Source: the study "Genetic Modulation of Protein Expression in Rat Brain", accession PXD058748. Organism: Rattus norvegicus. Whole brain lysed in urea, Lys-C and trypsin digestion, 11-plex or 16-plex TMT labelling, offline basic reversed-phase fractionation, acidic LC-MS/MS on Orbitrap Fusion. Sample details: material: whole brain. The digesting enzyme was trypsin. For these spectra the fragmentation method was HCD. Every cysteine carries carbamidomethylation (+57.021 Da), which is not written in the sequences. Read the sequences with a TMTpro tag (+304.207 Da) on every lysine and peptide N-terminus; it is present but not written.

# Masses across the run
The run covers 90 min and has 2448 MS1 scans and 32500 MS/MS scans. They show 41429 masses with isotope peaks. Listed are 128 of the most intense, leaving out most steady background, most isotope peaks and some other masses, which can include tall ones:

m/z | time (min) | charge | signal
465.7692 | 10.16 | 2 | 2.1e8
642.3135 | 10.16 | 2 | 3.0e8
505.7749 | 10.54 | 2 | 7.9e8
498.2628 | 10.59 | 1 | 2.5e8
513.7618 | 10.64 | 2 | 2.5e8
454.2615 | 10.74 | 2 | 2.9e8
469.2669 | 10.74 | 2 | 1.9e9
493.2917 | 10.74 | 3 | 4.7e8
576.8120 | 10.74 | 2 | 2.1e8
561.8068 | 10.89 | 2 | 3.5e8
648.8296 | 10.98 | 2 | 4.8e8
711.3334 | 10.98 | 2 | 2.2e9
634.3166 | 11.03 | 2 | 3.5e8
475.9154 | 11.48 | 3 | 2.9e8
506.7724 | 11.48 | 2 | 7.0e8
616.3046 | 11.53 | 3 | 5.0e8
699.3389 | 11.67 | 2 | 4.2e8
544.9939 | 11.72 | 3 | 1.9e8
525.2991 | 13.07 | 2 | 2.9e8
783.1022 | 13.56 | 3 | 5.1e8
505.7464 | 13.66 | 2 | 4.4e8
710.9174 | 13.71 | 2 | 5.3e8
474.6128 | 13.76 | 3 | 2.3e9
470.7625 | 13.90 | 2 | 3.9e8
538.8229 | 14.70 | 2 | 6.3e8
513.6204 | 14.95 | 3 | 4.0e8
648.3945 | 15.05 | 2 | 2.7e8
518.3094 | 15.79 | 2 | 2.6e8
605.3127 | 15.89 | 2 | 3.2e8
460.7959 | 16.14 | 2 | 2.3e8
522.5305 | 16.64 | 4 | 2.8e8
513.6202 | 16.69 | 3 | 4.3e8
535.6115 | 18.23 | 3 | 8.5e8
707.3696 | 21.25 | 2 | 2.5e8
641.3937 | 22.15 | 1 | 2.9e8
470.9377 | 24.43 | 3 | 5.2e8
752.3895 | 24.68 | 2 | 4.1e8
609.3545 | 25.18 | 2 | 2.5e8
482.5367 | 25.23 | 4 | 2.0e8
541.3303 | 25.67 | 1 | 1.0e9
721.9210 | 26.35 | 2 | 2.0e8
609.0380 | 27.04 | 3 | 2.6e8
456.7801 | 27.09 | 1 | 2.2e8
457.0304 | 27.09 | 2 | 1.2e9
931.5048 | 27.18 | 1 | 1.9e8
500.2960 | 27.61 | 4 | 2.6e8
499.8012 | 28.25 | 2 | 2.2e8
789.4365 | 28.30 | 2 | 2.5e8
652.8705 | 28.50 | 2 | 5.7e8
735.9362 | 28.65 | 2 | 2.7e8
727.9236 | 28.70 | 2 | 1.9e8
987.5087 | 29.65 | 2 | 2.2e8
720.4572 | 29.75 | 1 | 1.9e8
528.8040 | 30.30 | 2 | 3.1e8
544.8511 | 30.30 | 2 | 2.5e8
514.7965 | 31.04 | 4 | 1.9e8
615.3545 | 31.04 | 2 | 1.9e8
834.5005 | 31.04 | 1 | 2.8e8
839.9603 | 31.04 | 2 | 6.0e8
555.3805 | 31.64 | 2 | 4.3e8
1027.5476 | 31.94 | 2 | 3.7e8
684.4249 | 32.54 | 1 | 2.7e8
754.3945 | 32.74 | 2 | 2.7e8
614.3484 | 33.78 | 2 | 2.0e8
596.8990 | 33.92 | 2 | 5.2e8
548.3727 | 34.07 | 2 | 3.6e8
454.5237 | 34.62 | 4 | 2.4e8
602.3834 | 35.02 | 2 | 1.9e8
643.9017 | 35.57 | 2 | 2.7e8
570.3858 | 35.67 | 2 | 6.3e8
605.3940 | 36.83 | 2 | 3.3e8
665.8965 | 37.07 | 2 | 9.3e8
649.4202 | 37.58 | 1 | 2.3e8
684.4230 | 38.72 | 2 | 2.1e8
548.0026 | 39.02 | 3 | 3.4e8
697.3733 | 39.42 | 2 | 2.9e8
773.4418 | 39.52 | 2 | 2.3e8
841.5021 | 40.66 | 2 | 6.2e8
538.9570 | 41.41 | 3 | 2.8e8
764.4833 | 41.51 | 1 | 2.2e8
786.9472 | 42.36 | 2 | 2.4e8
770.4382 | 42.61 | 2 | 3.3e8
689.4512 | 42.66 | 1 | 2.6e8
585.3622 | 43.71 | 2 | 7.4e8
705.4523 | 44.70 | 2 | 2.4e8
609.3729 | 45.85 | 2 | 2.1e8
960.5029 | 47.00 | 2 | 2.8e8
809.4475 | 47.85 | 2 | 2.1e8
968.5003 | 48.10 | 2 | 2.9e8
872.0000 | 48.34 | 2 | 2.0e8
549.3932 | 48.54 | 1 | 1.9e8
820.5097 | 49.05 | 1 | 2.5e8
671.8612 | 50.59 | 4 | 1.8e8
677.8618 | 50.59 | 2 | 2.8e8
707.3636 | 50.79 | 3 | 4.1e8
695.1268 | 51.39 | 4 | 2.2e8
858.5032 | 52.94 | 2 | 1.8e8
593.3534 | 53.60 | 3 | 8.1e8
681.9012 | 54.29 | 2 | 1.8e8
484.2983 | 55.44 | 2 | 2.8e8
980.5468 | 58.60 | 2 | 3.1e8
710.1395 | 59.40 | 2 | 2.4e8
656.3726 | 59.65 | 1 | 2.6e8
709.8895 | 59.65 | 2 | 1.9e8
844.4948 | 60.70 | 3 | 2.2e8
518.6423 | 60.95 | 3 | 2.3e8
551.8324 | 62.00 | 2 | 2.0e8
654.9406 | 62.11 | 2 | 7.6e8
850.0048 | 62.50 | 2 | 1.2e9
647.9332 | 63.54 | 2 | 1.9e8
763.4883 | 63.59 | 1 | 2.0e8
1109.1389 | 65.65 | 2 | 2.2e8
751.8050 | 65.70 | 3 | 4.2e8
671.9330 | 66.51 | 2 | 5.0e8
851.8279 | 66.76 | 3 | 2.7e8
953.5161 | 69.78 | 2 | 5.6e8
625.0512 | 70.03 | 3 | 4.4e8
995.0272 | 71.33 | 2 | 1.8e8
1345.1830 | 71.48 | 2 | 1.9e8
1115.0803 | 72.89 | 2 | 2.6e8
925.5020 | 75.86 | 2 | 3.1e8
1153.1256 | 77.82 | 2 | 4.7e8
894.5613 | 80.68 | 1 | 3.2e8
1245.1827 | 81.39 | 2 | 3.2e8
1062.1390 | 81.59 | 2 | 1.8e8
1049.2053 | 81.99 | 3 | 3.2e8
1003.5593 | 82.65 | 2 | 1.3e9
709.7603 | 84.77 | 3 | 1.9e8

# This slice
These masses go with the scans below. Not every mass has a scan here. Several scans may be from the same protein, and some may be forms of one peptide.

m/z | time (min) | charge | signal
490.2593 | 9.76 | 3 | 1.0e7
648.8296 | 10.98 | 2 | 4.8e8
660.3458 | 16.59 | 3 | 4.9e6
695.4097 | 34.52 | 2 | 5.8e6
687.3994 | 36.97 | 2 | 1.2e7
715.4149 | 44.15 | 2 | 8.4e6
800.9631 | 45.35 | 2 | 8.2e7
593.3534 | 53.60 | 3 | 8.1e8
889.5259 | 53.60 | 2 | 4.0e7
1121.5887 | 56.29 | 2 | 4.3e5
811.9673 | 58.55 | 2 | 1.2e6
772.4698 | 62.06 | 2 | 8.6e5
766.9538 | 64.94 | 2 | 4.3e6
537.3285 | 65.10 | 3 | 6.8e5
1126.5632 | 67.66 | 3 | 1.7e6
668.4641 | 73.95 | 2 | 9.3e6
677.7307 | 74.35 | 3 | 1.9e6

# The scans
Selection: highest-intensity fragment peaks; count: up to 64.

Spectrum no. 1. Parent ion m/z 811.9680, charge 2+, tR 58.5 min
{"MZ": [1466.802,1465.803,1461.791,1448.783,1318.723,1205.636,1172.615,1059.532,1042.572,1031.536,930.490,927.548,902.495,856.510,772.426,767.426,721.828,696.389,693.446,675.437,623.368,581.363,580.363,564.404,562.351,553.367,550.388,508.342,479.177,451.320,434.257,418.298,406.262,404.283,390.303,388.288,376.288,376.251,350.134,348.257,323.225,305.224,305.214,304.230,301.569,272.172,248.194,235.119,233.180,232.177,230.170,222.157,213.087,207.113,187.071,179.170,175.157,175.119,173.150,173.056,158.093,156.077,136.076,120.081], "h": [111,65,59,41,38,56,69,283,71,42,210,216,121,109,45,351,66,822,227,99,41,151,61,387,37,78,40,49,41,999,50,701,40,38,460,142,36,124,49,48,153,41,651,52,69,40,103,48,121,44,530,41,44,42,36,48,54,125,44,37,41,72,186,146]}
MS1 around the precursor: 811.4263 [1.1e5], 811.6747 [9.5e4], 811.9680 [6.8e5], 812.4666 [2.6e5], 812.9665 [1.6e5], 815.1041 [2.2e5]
Candidate sequences: {"LYDAYELK": "near certain"}
Peak identities: 451.32 -> y1 | 696.39 -> b3 | 418.30 -> b1 | 305.21 -> tag ion | 390.30 -> a1 | 564.40 -> y2 | 767.43 -> b4 | 1059.53 -> b6 | 693.45 -> y3 | 927.55 -> y5 | 930.49 -> b5 | 136.08 -> imm(Y) | 581.36 -> b2 | 902.50 -> a5 | 856.51 -> y4 | 675.44 -> y3-H2O | 553.37 -> a2 | 1042.57 -> y6 | 1172.62 -> b7 | 1205.64 -> y7 | 350.13 -> int(YDA) | 1031.54 -> a6 | 479.18 -> int(DAYE) | 187.07 -> int(DA)

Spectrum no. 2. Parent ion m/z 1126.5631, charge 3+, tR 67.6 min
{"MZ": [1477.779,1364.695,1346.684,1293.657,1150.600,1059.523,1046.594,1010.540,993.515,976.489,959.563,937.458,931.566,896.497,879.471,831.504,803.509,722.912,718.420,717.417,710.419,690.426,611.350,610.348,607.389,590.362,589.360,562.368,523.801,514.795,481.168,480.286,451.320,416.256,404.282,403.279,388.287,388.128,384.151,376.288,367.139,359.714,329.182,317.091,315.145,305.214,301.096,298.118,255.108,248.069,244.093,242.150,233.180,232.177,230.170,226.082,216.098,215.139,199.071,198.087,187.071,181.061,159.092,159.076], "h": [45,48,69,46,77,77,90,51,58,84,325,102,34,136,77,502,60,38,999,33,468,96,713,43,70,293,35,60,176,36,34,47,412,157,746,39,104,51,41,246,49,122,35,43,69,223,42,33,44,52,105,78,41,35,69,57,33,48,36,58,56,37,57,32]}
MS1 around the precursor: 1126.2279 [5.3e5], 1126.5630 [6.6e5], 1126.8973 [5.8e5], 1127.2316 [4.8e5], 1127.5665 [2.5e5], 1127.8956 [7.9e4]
Candidate sequences: {"VWQIQSCSALTGEGVQDGM[+15.9949]NWVCK": "very likely"}
Peak identities: 718.42 -> b3 | 404.28 -> b1 | 611.35 -> y2 | 831.50 -> b4 | 710.42 -> y3 | 451.32 -> y1 | 959.56 -> b5 | 590.36 -> b2 | 376.29 -> a1 | 305.21 -> tag ion | 896.50 -> y4 | 244.09 -> int(QD) | 690.43 -> a3 | 1046.59 -> b6 | 242.15 -> int(QI) | 879.47 -> y4-NH3 | 1150.60 -> y7-CH4SO | 1346.68 -> b9-H2O | 315.15 -> int(WQ) | 562.37 -> a2 | 803.51 -> a4 | 993.52 -> y5-NH3 | 198.09 -> int(QS-H2O) | 159.09 -> imm(W) | 187.07 -> int(GE) | 248.07 -> int(SC) | 1010.54 -> y5 | 1364.70 -> b9 | 215.14 -> int(LT) | 1293.66 -> b8 | 1477.78 -> b10 | 329.18 -> int(IQS) | 931.57 -> a5 | 216.10 -> int(QS) | 159.08 -> int(SA)

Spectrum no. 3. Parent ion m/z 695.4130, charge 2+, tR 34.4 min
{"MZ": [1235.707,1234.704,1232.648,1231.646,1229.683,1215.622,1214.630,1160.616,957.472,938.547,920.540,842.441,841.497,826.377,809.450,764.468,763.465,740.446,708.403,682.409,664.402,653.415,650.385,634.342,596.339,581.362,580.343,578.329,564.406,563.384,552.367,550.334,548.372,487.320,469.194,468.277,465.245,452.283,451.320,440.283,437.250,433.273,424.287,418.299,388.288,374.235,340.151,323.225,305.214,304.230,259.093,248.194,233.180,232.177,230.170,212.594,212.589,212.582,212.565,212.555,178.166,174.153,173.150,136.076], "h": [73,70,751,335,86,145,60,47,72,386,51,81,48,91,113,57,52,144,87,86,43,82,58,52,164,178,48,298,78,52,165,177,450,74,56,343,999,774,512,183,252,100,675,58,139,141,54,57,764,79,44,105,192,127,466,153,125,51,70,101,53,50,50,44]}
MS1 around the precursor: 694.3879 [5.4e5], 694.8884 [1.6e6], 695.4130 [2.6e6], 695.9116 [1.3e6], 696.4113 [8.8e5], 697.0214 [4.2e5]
Candidate sequences: {"FPTSTTK": "near certain"}
Peak identities: 452.28 -> b1 | 305.21 -> tag ion | 424.29 -> a1 | 451.32 -> y1 | 938.55 -> y6 | 552.37 -> y2 | 740.45 -> y4 | 653.42 -> y3 | 650.39 -> b3 | 920.54 -> y6-H2O | 841.50 -> y5

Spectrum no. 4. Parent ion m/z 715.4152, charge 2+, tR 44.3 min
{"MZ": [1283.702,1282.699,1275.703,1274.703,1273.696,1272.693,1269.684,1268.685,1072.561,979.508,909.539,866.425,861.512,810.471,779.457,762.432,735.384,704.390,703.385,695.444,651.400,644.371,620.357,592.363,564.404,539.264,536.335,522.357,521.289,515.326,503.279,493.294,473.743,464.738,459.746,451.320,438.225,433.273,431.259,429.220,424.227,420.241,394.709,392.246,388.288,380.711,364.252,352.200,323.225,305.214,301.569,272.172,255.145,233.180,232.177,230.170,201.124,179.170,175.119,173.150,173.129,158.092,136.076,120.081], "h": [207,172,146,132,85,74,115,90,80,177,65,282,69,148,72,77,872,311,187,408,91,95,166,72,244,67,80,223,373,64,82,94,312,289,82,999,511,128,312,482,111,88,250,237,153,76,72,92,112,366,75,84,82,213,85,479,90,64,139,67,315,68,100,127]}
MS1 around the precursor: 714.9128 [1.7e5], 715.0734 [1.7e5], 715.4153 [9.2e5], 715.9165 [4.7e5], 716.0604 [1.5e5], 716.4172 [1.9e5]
Candidate sequences: {"SEVDMLK": "near certain"}
Peak identities: 451.32 -> y1 | 735.38 -> b4 | 695.44 -> y3 | 521.29 -> b2 | 305.21 -> tag ion | 866.43 -> b5 | 564.40 -> y2 | 392.25 -> b1 | 979.51 -> b6 | 620.36 -> b3 | 810.47 -> y4 | 493.29 -> a2 | 503.28 -> b2-H2O | 364.25 -> a1 | 592.36 -> a3 | 909.54 -> y5

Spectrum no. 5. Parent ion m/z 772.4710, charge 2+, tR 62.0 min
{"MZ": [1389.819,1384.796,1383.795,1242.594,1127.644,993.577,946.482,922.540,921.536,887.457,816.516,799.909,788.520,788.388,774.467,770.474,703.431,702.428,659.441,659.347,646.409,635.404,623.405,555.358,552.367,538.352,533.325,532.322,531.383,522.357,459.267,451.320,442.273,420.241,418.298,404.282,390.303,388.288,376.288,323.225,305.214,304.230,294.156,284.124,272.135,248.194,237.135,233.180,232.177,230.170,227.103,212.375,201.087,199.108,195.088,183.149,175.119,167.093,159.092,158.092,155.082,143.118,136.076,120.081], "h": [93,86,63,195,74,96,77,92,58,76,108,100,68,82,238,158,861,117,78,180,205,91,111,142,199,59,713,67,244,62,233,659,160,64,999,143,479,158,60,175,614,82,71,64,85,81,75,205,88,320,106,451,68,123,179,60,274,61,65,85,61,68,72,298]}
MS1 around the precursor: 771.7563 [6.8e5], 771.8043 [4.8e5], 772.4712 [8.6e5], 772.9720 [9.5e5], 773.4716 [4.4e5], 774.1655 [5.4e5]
Candidate sequences: {"DIIQFTAK": "near certain"}
Peak identities: 533.33 -> b2 | 451.32 -> y1 | 305.21 -> tag ion | 120.08 -> imm(F) | 774.47 -> b4 | 646.41 -> b3 | 770.47 -> y4 | 623.41 -> y3 | 420.24 -> b1 | 522.36 -> y2 | 921.54 -> b5

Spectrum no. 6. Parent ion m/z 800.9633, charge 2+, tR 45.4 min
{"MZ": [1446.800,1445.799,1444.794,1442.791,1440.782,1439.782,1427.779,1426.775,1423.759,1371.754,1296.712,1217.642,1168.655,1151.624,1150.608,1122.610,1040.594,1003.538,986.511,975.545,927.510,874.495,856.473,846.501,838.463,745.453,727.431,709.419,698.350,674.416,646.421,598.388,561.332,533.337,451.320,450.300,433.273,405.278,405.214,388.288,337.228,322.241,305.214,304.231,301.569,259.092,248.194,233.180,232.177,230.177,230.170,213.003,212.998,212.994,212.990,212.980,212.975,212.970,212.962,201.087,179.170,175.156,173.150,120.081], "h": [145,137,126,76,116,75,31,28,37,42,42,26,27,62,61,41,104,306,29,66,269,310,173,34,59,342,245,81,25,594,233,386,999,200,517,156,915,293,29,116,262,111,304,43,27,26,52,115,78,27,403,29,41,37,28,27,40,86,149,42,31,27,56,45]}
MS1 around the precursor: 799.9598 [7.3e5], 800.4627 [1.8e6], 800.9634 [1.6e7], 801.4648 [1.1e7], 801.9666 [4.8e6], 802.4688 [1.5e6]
Candidate sequences: {"QQIAEEFK": "near certain"}
Peak identities: 561.33 -> b2 | 433.27 -> b1 | 674.42 -> b3 | 451.32 -> y1 | 598.39 -> y2 | 745.45 -> b4 | 874.50 -> b5 | 1003.54 -> b6 | 305.21 -> tag ion | 405.28 -> a1 | 927.51 -> y5 | 727.43 -> y3 | 646.42 -> a3 | 533.34 -> a2 | 856.47 -> y4 | 1040.59 -> y6 | 709.42 -> y3-H2O | 975.55 -> a6 | 1151.62 -> y7-NH3 | 1150.61 -> b7 | 838.46 -> y4-H2O | 120.08 -> imm(F) | 201.09 -> int(AE) | 1122.61 -> a7 | 846.50 -> a5 | 986.51 -> b6-NH3 | 1168.66 -> y7 | 259.09 -> int(EE)

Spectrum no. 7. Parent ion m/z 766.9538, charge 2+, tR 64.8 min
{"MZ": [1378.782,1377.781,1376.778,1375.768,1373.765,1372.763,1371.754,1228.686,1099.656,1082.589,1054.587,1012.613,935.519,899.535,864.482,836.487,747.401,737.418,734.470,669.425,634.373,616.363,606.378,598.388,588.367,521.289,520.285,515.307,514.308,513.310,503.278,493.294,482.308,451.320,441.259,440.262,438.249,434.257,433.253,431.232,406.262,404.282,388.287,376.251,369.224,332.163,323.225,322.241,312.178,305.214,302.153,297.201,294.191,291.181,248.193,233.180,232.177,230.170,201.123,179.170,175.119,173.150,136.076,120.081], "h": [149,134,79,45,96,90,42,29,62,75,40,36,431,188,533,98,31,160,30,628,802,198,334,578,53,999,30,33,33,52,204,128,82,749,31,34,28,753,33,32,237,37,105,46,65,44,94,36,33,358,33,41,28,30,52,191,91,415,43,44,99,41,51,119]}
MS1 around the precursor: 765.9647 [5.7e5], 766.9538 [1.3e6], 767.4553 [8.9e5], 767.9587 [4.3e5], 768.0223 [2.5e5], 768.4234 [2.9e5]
Candidate sequences: {"ESIMVAFK": "near certain"}
Peak identities: 521.29 -> b2 | 634.37 -> b3 | 434.26 -> b1 | 451.32 -> y1 | 669.43 -> y3 | 598.39 -> y2 | 864.48 -> b5 | 935.52 -> b6 | 305.21 -> tag ion | 606.38 -> a3 | 406.26 -> a1 | 503.28 -> b2-H2O | 616.36 -> b3-H2O | 899.54 -> y5 | 493.29 -> a2 | 120.08 -> imm(F) | 836.49 -> a5 | 1082.59 -> b7 | 1099.66 -> y7 | 332.16 -> int(SIM) | 201.12 -> int(SI) | 1054.59 -> a7 | 1012.61 -> y6 | 302.15 -> int(MVA) | 431.23 -> int(SIMV) | 747.40 -> b4-H2O

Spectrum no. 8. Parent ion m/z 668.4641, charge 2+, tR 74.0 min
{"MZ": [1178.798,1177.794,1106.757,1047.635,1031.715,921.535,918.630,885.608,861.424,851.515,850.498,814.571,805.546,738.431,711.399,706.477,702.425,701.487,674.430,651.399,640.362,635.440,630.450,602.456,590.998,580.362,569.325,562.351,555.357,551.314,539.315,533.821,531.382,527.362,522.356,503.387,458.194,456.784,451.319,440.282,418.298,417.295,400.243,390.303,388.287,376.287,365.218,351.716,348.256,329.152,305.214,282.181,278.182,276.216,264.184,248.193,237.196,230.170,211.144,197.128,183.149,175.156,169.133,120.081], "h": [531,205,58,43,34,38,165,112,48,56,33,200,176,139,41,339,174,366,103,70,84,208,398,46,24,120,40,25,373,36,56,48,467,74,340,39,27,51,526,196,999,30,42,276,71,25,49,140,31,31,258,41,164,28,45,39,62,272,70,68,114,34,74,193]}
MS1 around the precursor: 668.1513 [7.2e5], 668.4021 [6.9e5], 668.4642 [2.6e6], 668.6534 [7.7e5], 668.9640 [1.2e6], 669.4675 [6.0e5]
Candidate sequences: {"LLVALAK": "near certain"}
Peak identities: 418.30 -> b1 | 451.32 -> y1 | 531.38 -> b2 | 630.45 -> b3 | 701.49 -> b4 | 522.36 -> y2 | 706.48 -> y4 | 390.30 -> a1 | 305.21 -> tag ion | 635.44 -> y3 | 814.57 -> b5 | 805.55 -> y5 | 918.63 -> y6 | 885.61 -> b6 | 602.46 -> a3 | 503.39 -> a2

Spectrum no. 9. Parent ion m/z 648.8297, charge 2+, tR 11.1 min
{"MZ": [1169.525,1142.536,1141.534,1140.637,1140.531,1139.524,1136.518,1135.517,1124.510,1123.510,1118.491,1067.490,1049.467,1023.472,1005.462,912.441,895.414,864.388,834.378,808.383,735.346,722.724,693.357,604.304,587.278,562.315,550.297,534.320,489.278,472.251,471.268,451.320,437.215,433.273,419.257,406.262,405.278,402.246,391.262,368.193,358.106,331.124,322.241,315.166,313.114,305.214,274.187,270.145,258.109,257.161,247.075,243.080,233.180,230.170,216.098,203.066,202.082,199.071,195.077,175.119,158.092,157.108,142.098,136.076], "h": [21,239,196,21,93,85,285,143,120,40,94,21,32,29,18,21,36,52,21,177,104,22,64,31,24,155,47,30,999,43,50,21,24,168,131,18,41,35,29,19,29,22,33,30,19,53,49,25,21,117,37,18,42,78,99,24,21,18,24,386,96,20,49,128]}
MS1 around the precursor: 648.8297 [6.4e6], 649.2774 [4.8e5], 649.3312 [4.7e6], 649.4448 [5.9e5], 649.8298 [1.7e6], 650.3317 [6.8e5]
Candidate sequences: {"QEMDSQVR": "near certain"}
Peak identities: 489.28 -> y4 | 175.12 -> y1 | 808.38 -> b4 | 433.27 -> b1 | 562.32 -> b2 | 257.16 -> y2-NH3 | 735.35 -> y6 | 216.10 -> int(SQ) | 158.09 -> y1-NH3 | 693.36 -> b3 | 305.21 -> tag ion | 864.39 -> y7 | 471.27 -> y4-H2O | 274.19 -> y2 | 472.25 -> y4-NH3 | 405.28 -> a1 | 247.08 -> int(MD) | 895.41 -> b5 | 402.25 -> y3 | 604.30 -> y5 | 534.32 -> a2 | 315.17 -> int(SQV) | 1023.47 -> b6 | 587.28 -> y5-NH3 | 203.07 -> int(DS) | 331.12 -> int(DSQ) | 157.11 -> y1-H2O | 313.11 -> int(DSQ-H2O) | 1005.46 -> b6-H2O

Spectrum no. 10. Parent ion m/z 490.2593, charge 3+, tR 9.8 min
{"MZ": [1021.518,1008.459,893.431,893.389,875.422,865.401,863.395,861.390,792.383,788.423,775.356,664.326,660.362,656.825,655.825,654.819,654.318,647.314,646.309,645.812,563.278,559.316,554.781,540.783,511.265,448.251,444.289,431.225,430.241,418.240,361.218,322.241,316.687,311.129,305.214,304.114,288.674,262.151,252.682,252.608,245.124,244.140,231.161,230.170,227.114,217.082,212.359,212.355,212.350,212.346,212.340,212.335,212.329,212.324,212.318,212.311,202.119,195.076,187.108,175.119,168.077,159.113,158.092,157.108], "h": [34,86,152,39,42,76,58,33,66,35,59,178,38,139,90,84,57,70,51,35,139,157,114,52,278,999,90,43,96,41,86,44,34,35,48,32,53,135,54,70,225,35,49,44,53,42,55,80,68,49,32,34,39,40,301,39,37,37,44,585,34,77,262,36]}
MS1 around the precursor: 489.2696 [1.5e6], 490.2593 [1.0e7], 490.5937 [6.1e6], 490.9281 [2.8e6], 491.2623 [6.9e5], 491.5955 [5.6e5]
Candidate sequences: {"RDTQTDSVSR": "near certain"}
Peak identities: 448.25 -> y4 | 175.12 -> y1 | 511.27 -> b6^2 | 158.09 -> y1-NH3 | 245.12 -> y2-NH3 | 664.33 -> y6 | 559.32 -> b2-NH3 | 893.43 -> y8 | 563.28 -> y5 | 262.15 -> y2 | 554.78 -> b7^2 | 430.24 -> y4-H2O | 1008.46 -> y9 | 361.22 -> y3 | 159.11 -> int(SV-CO) | 792.38 -> y7 | 775.36 -> y7-NH3 | 288.67 -> b2^2 | 646.31 -> y6-H2O | 231.16 -> b1^2 | 305.21 -> tag ion | 187.11 -> int(SV) | 431.23 -> y4-NH3 | 217.08 -> int(DT) | 875.42 -> y8-H2O | 660.36 -> b3-NH3 | 157.11 -> y1-H2O | 244.14 -> y2-H2O | 788.42 -> b4-NH3 | 1021.52 -> b6 | 304.11 -> int(TDS)

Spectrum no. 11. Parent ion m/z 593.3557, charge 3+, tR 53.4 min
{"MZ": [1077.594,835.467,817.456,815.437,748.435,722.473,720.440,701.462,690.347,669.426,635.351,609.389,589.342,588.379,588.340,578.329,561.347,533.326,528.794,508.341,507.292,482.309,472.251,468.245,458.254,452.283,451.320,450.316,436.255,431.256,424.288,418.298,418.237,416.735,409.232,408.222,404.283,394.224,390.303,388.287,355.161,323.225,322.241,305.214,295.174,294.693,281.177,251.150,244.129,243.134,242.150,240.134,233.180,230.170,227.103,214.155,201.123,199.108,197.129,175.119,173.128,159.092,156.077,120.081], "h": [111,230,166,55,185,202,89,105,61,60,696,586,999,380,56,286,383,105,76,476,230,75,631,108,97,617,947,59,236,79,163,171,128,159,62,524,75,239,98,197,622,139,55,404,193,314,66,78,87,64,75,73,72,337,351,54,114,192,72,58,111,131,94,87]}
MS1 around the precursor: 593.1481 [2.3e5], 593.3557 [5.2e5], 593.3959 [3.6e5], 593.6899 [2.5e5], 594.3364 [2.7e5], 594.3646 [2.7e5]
Candidate sequences: {"MAAGISLELHK": "near certain"}
Peak identities: 451.32 -> y1 | 635.35 -> b4 | 305.21 -> tag ion | 588.38 -> y2 | 294.69 -> y2^2 | 578.33 -> b3 | 436.26 -> b1 | 835.47 -> b6 | 507.29 -> b2 | 748.44 -> b5 | 817.46 -> b6-H2O | 1077.59 -> b8 | 701.46 -> y3 | 720.44 -> a5 | 242.15 -> int(AGI)

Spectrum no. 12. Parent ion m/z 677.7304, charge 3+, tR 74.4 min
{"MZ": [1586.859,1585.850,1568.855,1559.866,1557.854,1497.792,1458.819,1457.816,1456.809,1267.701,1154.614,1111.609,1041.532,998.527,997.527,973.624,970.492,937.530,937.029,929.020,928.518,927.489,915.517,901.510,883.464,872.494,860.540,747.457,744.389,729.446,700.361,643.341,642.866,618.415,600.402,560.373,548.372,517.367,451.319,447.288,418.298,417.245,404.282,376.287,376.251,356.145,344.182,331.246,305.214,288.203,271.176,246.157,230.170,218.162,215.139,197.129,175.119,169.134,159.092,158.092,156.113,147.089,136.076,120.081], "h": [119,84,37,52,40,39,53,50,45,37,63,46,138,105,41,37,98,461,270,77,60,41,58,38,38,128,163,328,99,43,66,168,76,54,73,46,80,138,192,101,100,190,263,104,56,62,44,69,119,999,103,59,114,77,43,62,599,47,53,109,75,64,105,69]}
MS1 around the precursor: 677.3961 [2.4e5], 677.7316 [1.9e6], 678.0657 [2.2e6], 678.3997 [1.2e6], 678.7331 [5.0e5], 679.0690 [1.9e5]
Candidate sequences: {"VLTEIIASRTPEELR": "near certain"}
Peak identities: 288.20 -> y2 | 175.12 -> y1 | 747.46 -> b4 | 404.28 -> b1 | 417.25 -> y3 | 643.34 -> y5 | 860.54 -> b5 | 1041.53 -> y9-NH3 | 517.37 -> b2 | 872.49 -> b13^2 | 305.21 -> tag ion | 158.09 -> y1-NH3 | 376.29 -> a1 | 271.18 -> y2-NH3 | 744.39 -> y6 | 970.49 -> y8-NH3 | 642.87 -> y11^2 | 600.40 -> b3-H2O | 1154.61 -> y10-NH3 | 356.15 -> int(PEE) | 197.13 -> int(LT-H2O) | 618.42 -> b3 | 344.18 -> int(LTE) | 215.14 -> int(LT) | 729.45 -> b4-H2O | 1497.79 -> y13-NH3 | 883.46 -> y7-NH3 | 973.62 -> b6 | 1267.70 -> y11-NH3

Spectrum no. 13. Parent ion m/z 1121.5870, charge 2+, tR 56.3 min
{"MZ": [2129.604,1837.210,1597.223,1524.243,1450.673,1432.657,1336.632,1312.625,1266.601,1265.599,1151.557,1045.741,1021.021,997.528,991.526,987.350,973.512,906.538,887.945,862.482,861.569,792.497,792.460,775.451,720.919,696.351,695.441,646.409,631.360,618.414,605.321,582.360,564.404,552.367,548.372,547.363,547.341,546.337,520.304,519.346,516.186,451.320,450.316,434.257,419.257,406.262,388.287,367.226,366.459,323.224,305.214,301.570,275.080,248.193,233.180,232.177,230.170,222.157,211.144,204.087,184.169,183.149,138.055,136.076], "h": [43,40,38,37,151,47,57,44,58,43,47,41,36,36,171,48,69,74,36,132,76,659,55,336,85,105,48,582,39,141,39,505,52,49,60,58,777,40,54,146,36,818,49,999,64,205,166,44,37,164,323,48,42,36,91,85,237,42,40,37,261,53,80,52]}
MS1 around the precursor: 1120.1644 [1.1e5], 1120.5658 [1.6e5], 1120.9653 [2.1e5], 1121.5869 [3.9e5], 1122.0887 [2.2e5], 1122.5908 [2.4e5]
Candidate sequences: {"ELVESECGGANPLMK": "near certain"}
Peak identities: 434.26 -> b1 | 451.32 -> y1 | 547.34 -> b2 | 792.50 -> y4 | 646.41 -> b3 | 582.36 -> y2 | 775.45 -> b4 | 305.21 -> tag ion | 406.26 -> a1 | 991.53 -> b6 | 1450.67 -> b11 | 519.35 -> a2 | 618.41 -> a3 | 862.48 -> b5 | 906.54 -> y5 | 973.51 -> b6-H2O | 1266.60 -> b9 isotope | 1336.63 -> b10 | 183.15 -> int(PL-CO) | 695.44 -> y3 | 1432.66 -> b11-H2O | 1151.56 -> b7 | 1265.60 -> b9 | 275.08 -> int(CGG) | 211.14 -> int(PL)

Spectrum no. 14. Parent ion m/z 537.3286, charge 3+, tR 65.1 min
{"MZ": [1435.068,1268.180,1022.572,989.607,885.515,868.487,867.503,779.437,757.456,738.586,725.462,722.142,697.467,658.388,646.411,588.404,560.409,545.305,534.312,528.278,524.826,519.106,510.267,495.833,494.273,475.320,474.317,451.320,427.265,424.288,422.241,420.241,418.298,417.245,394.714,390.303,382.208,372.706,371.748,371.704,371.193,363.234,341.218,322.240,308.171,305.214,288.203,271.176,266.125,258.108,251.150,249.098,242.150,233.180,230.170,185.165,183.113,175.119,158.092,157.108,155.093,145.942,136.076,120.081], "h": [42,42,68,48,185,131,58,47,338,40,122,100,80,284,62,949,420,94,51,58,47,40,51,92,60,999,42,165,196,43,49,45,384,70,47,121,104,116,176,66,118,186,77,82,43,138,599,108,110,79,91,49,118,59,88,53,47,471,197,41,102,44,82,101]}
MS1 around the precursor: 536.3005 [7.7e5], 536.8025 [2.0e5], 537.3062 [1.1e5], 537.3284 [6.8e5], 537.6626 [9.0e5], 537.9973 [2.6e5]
Candidate sequences: {"LGLHQVLQELR": "near certain"}
Peak identities: 475.32 -> b2 | 588.40 -> b3 | 288.20 -> y2 | 175.12 -> y1 | 560.41 -> a3 | 418.30 -> b1 | 757.46 -> y6 | 658.39 -> y5 | 158.09 -> y1-NH3 | 427.27 -> b5^2 | 363.23 -> b4^2 | 885.52 -> y7 | 305.21 -> tag ion | 868.49 -> y7-NH3 | 725.46 -> b4 | 390.30 -> a1 | 371.19 -> int(LQE) | 242.15 -> int(LQ) | 266.13 -> int(HQ) | 271.18 -> y2-NH3 | 545.31 -> y4 | 251.15 -> int(LH) | 697.47 -> a4 | 258.11 -> int(QE) | 341.22 -> int(QVL) | 417.25 -> y3 | 1022.57 -> y8 | 867.50 -> y7-H2O | 528.28 -> y4-NH3 | 524.83 -> b7-NH3^2 | 308.17 -> int(GLH) | 157.11 -> y1-H2O

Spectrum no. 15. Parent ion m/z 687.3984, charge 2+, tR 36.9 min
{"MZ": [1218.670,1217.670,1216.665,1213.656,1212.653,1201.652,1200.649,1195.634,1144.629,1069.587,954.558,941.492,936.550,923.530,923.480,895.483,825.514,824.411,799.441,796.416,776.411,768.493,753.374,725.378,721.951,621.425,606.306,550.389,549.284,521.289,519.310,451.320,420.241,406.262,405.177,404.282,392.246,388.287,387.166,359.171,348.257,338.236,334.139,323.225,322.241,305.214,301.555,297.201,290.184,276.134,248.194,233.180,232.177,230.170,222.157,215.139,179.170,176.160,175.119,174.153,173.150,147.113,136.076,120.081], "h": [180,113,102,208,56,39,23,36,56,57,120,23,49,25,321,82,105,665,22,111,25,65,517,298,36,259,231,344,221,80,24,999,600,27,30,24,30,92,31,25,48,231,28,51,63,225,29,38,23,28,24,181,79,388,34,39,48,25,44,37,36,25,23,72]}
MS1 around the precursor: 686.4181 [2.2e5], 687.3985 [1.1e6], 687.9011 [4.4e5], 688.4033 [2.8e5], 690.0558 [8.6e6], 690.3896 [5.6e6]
Candidate sequences: {"DEGFAVK": "near certain"}
Peak identities: 451.32 -> y1 | 824.41 -> b5 | 420.24 -> b1 | 753.37 -> b4 | 550.39 -> y2 | 923.48 -> b6 | 725.38 -> a4 | 621.43 -> y3 | 606.31 -> b3 | 305.21 -> tag ion | 549.28 -> b2 | 954.56 -> y6 | 796.42 -> a5 | 825.51 -> y5 | 895.48 -> a6 | 521.29 -> a2 | 120.08 -> imm(F) | 768.49 -> y4 | 936.55 -> y6-H2O | 405.18 -> int(EGFA) | 392.25 -> a1 | 334.14 -> int(EGF) | 276.13 -> int(GFA)

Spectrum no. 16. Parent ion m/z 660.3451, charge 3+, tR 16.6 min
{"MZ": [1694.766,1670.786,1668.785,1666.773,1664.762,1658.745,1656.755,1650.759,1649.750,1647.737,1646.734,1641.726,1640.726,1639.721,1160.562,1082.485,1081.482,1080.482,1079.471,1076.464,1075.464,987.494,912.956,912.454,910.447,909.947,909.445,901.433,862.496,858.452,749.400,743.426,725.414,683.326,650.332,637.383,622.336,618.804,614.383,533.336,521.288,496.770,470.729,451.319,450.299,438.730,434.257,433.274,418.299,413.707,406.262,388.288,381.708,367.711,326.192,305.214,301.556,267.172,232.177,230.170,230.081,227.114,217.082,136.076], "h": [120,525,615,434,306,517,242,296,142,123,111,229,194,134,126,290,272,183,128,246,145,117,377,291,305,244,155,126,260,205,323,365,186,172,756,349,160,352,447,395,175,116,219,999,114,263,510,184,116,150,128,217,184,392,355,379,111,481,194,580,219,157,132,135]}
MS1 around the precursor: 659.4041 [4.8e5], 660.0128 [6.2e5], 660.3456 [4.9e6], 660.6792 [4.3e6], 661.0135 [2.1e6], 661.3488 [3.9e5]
Candidate sequences: {"ESEVSREDEYK": "near certain"}
Peak identities: 451.32 -> y1 | 650.33 -> b3 | 434.26 -> b1 | 614.38 -> y2 | 305.21 -> tag ion | 743.43 -> y3 | 618.80 -> b8^2 | 749.40 -> b4 | 858.45 -> y4 | 725.41 -> y3-H2O | 521.29 -> b2 | 683.33 -> b9^2 | 622.34 -> a3 | 136.08 -> imm(Y) | 406.26 -> a1 | 987.49 -> y5 | 496.77 -> b6^2

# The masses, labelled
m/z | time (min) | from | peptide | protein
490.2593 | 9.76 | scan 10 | RDTQTDSVSR | Ppp1r12a
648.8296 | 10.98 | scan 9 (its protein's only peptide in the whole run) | QEMDSQVR | Hip1 (rests on one peptide)
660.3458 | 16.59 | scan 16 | ESEVSREDEYK | Ppp1r12a
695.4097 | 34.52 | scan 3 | FPTSTTK | Ppp1r12a
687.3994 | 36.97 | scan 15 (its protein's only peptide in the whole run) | DEGFAVK | Gfod1 (rests on one peptide)
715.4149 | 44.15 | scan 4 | SEVDMLK | Anxa2
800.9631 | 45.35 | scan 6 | QQIAEEFK | Anxa5
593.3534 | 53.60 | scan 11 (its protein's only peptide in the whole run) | MAAGISLELHK | Scpep1 (rests on one peptide)
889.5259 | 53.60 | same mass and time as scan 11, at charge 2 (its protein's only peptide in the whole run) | MAAGISLELHK | Scpep1 (rests on one peptide)
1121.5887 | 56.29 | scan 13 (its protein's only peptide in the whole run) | ELVESECGGANPLMK | Pex5 (rests on one peptide)
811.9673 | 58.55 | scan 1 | LYDAYELK | Anxa5
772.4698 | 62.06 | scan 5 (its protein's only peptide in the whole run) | DIIQFTAK | Mocs2 (rests on one peptide)
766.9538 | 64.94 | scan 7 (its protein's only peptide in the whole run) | ESIMVAFK | Aqp4 (rests on one peptide)
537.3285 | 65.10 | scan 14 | LGLHQVLQELR | Diaph1
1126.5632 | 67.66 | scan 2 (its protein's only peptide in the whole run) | VWQIQSCSALTGEGVQDGM[+15.9949]NWVCK | Arl3 (rests on one peptide)
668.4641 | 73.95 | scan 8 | LLVALAK | Anxa2
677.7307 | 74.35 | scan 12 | VLTEIIASRTPEELR | Anxa5

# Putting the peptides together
- Scans 1, 6 and 12: 3 peptides of Annexin A5 (Anxa5, P14668). These scans cover residues 49-56, 88-95 and 107-121 of its 319 residues.
- Scans 3, 10 and 16: 3 peptides of Protein phosphatase 1 regulatory subunit 12A (Ppp1r12a, Q10728). These scans cover residues 414-420, 746-756 and 882-891 of its 1032 residues.
- Scans 4 and 8: 2 peptides of Annexin A2 (Anxa2, Q07936). These scans cover residues 170-176 and 296-302 of its 339 residues.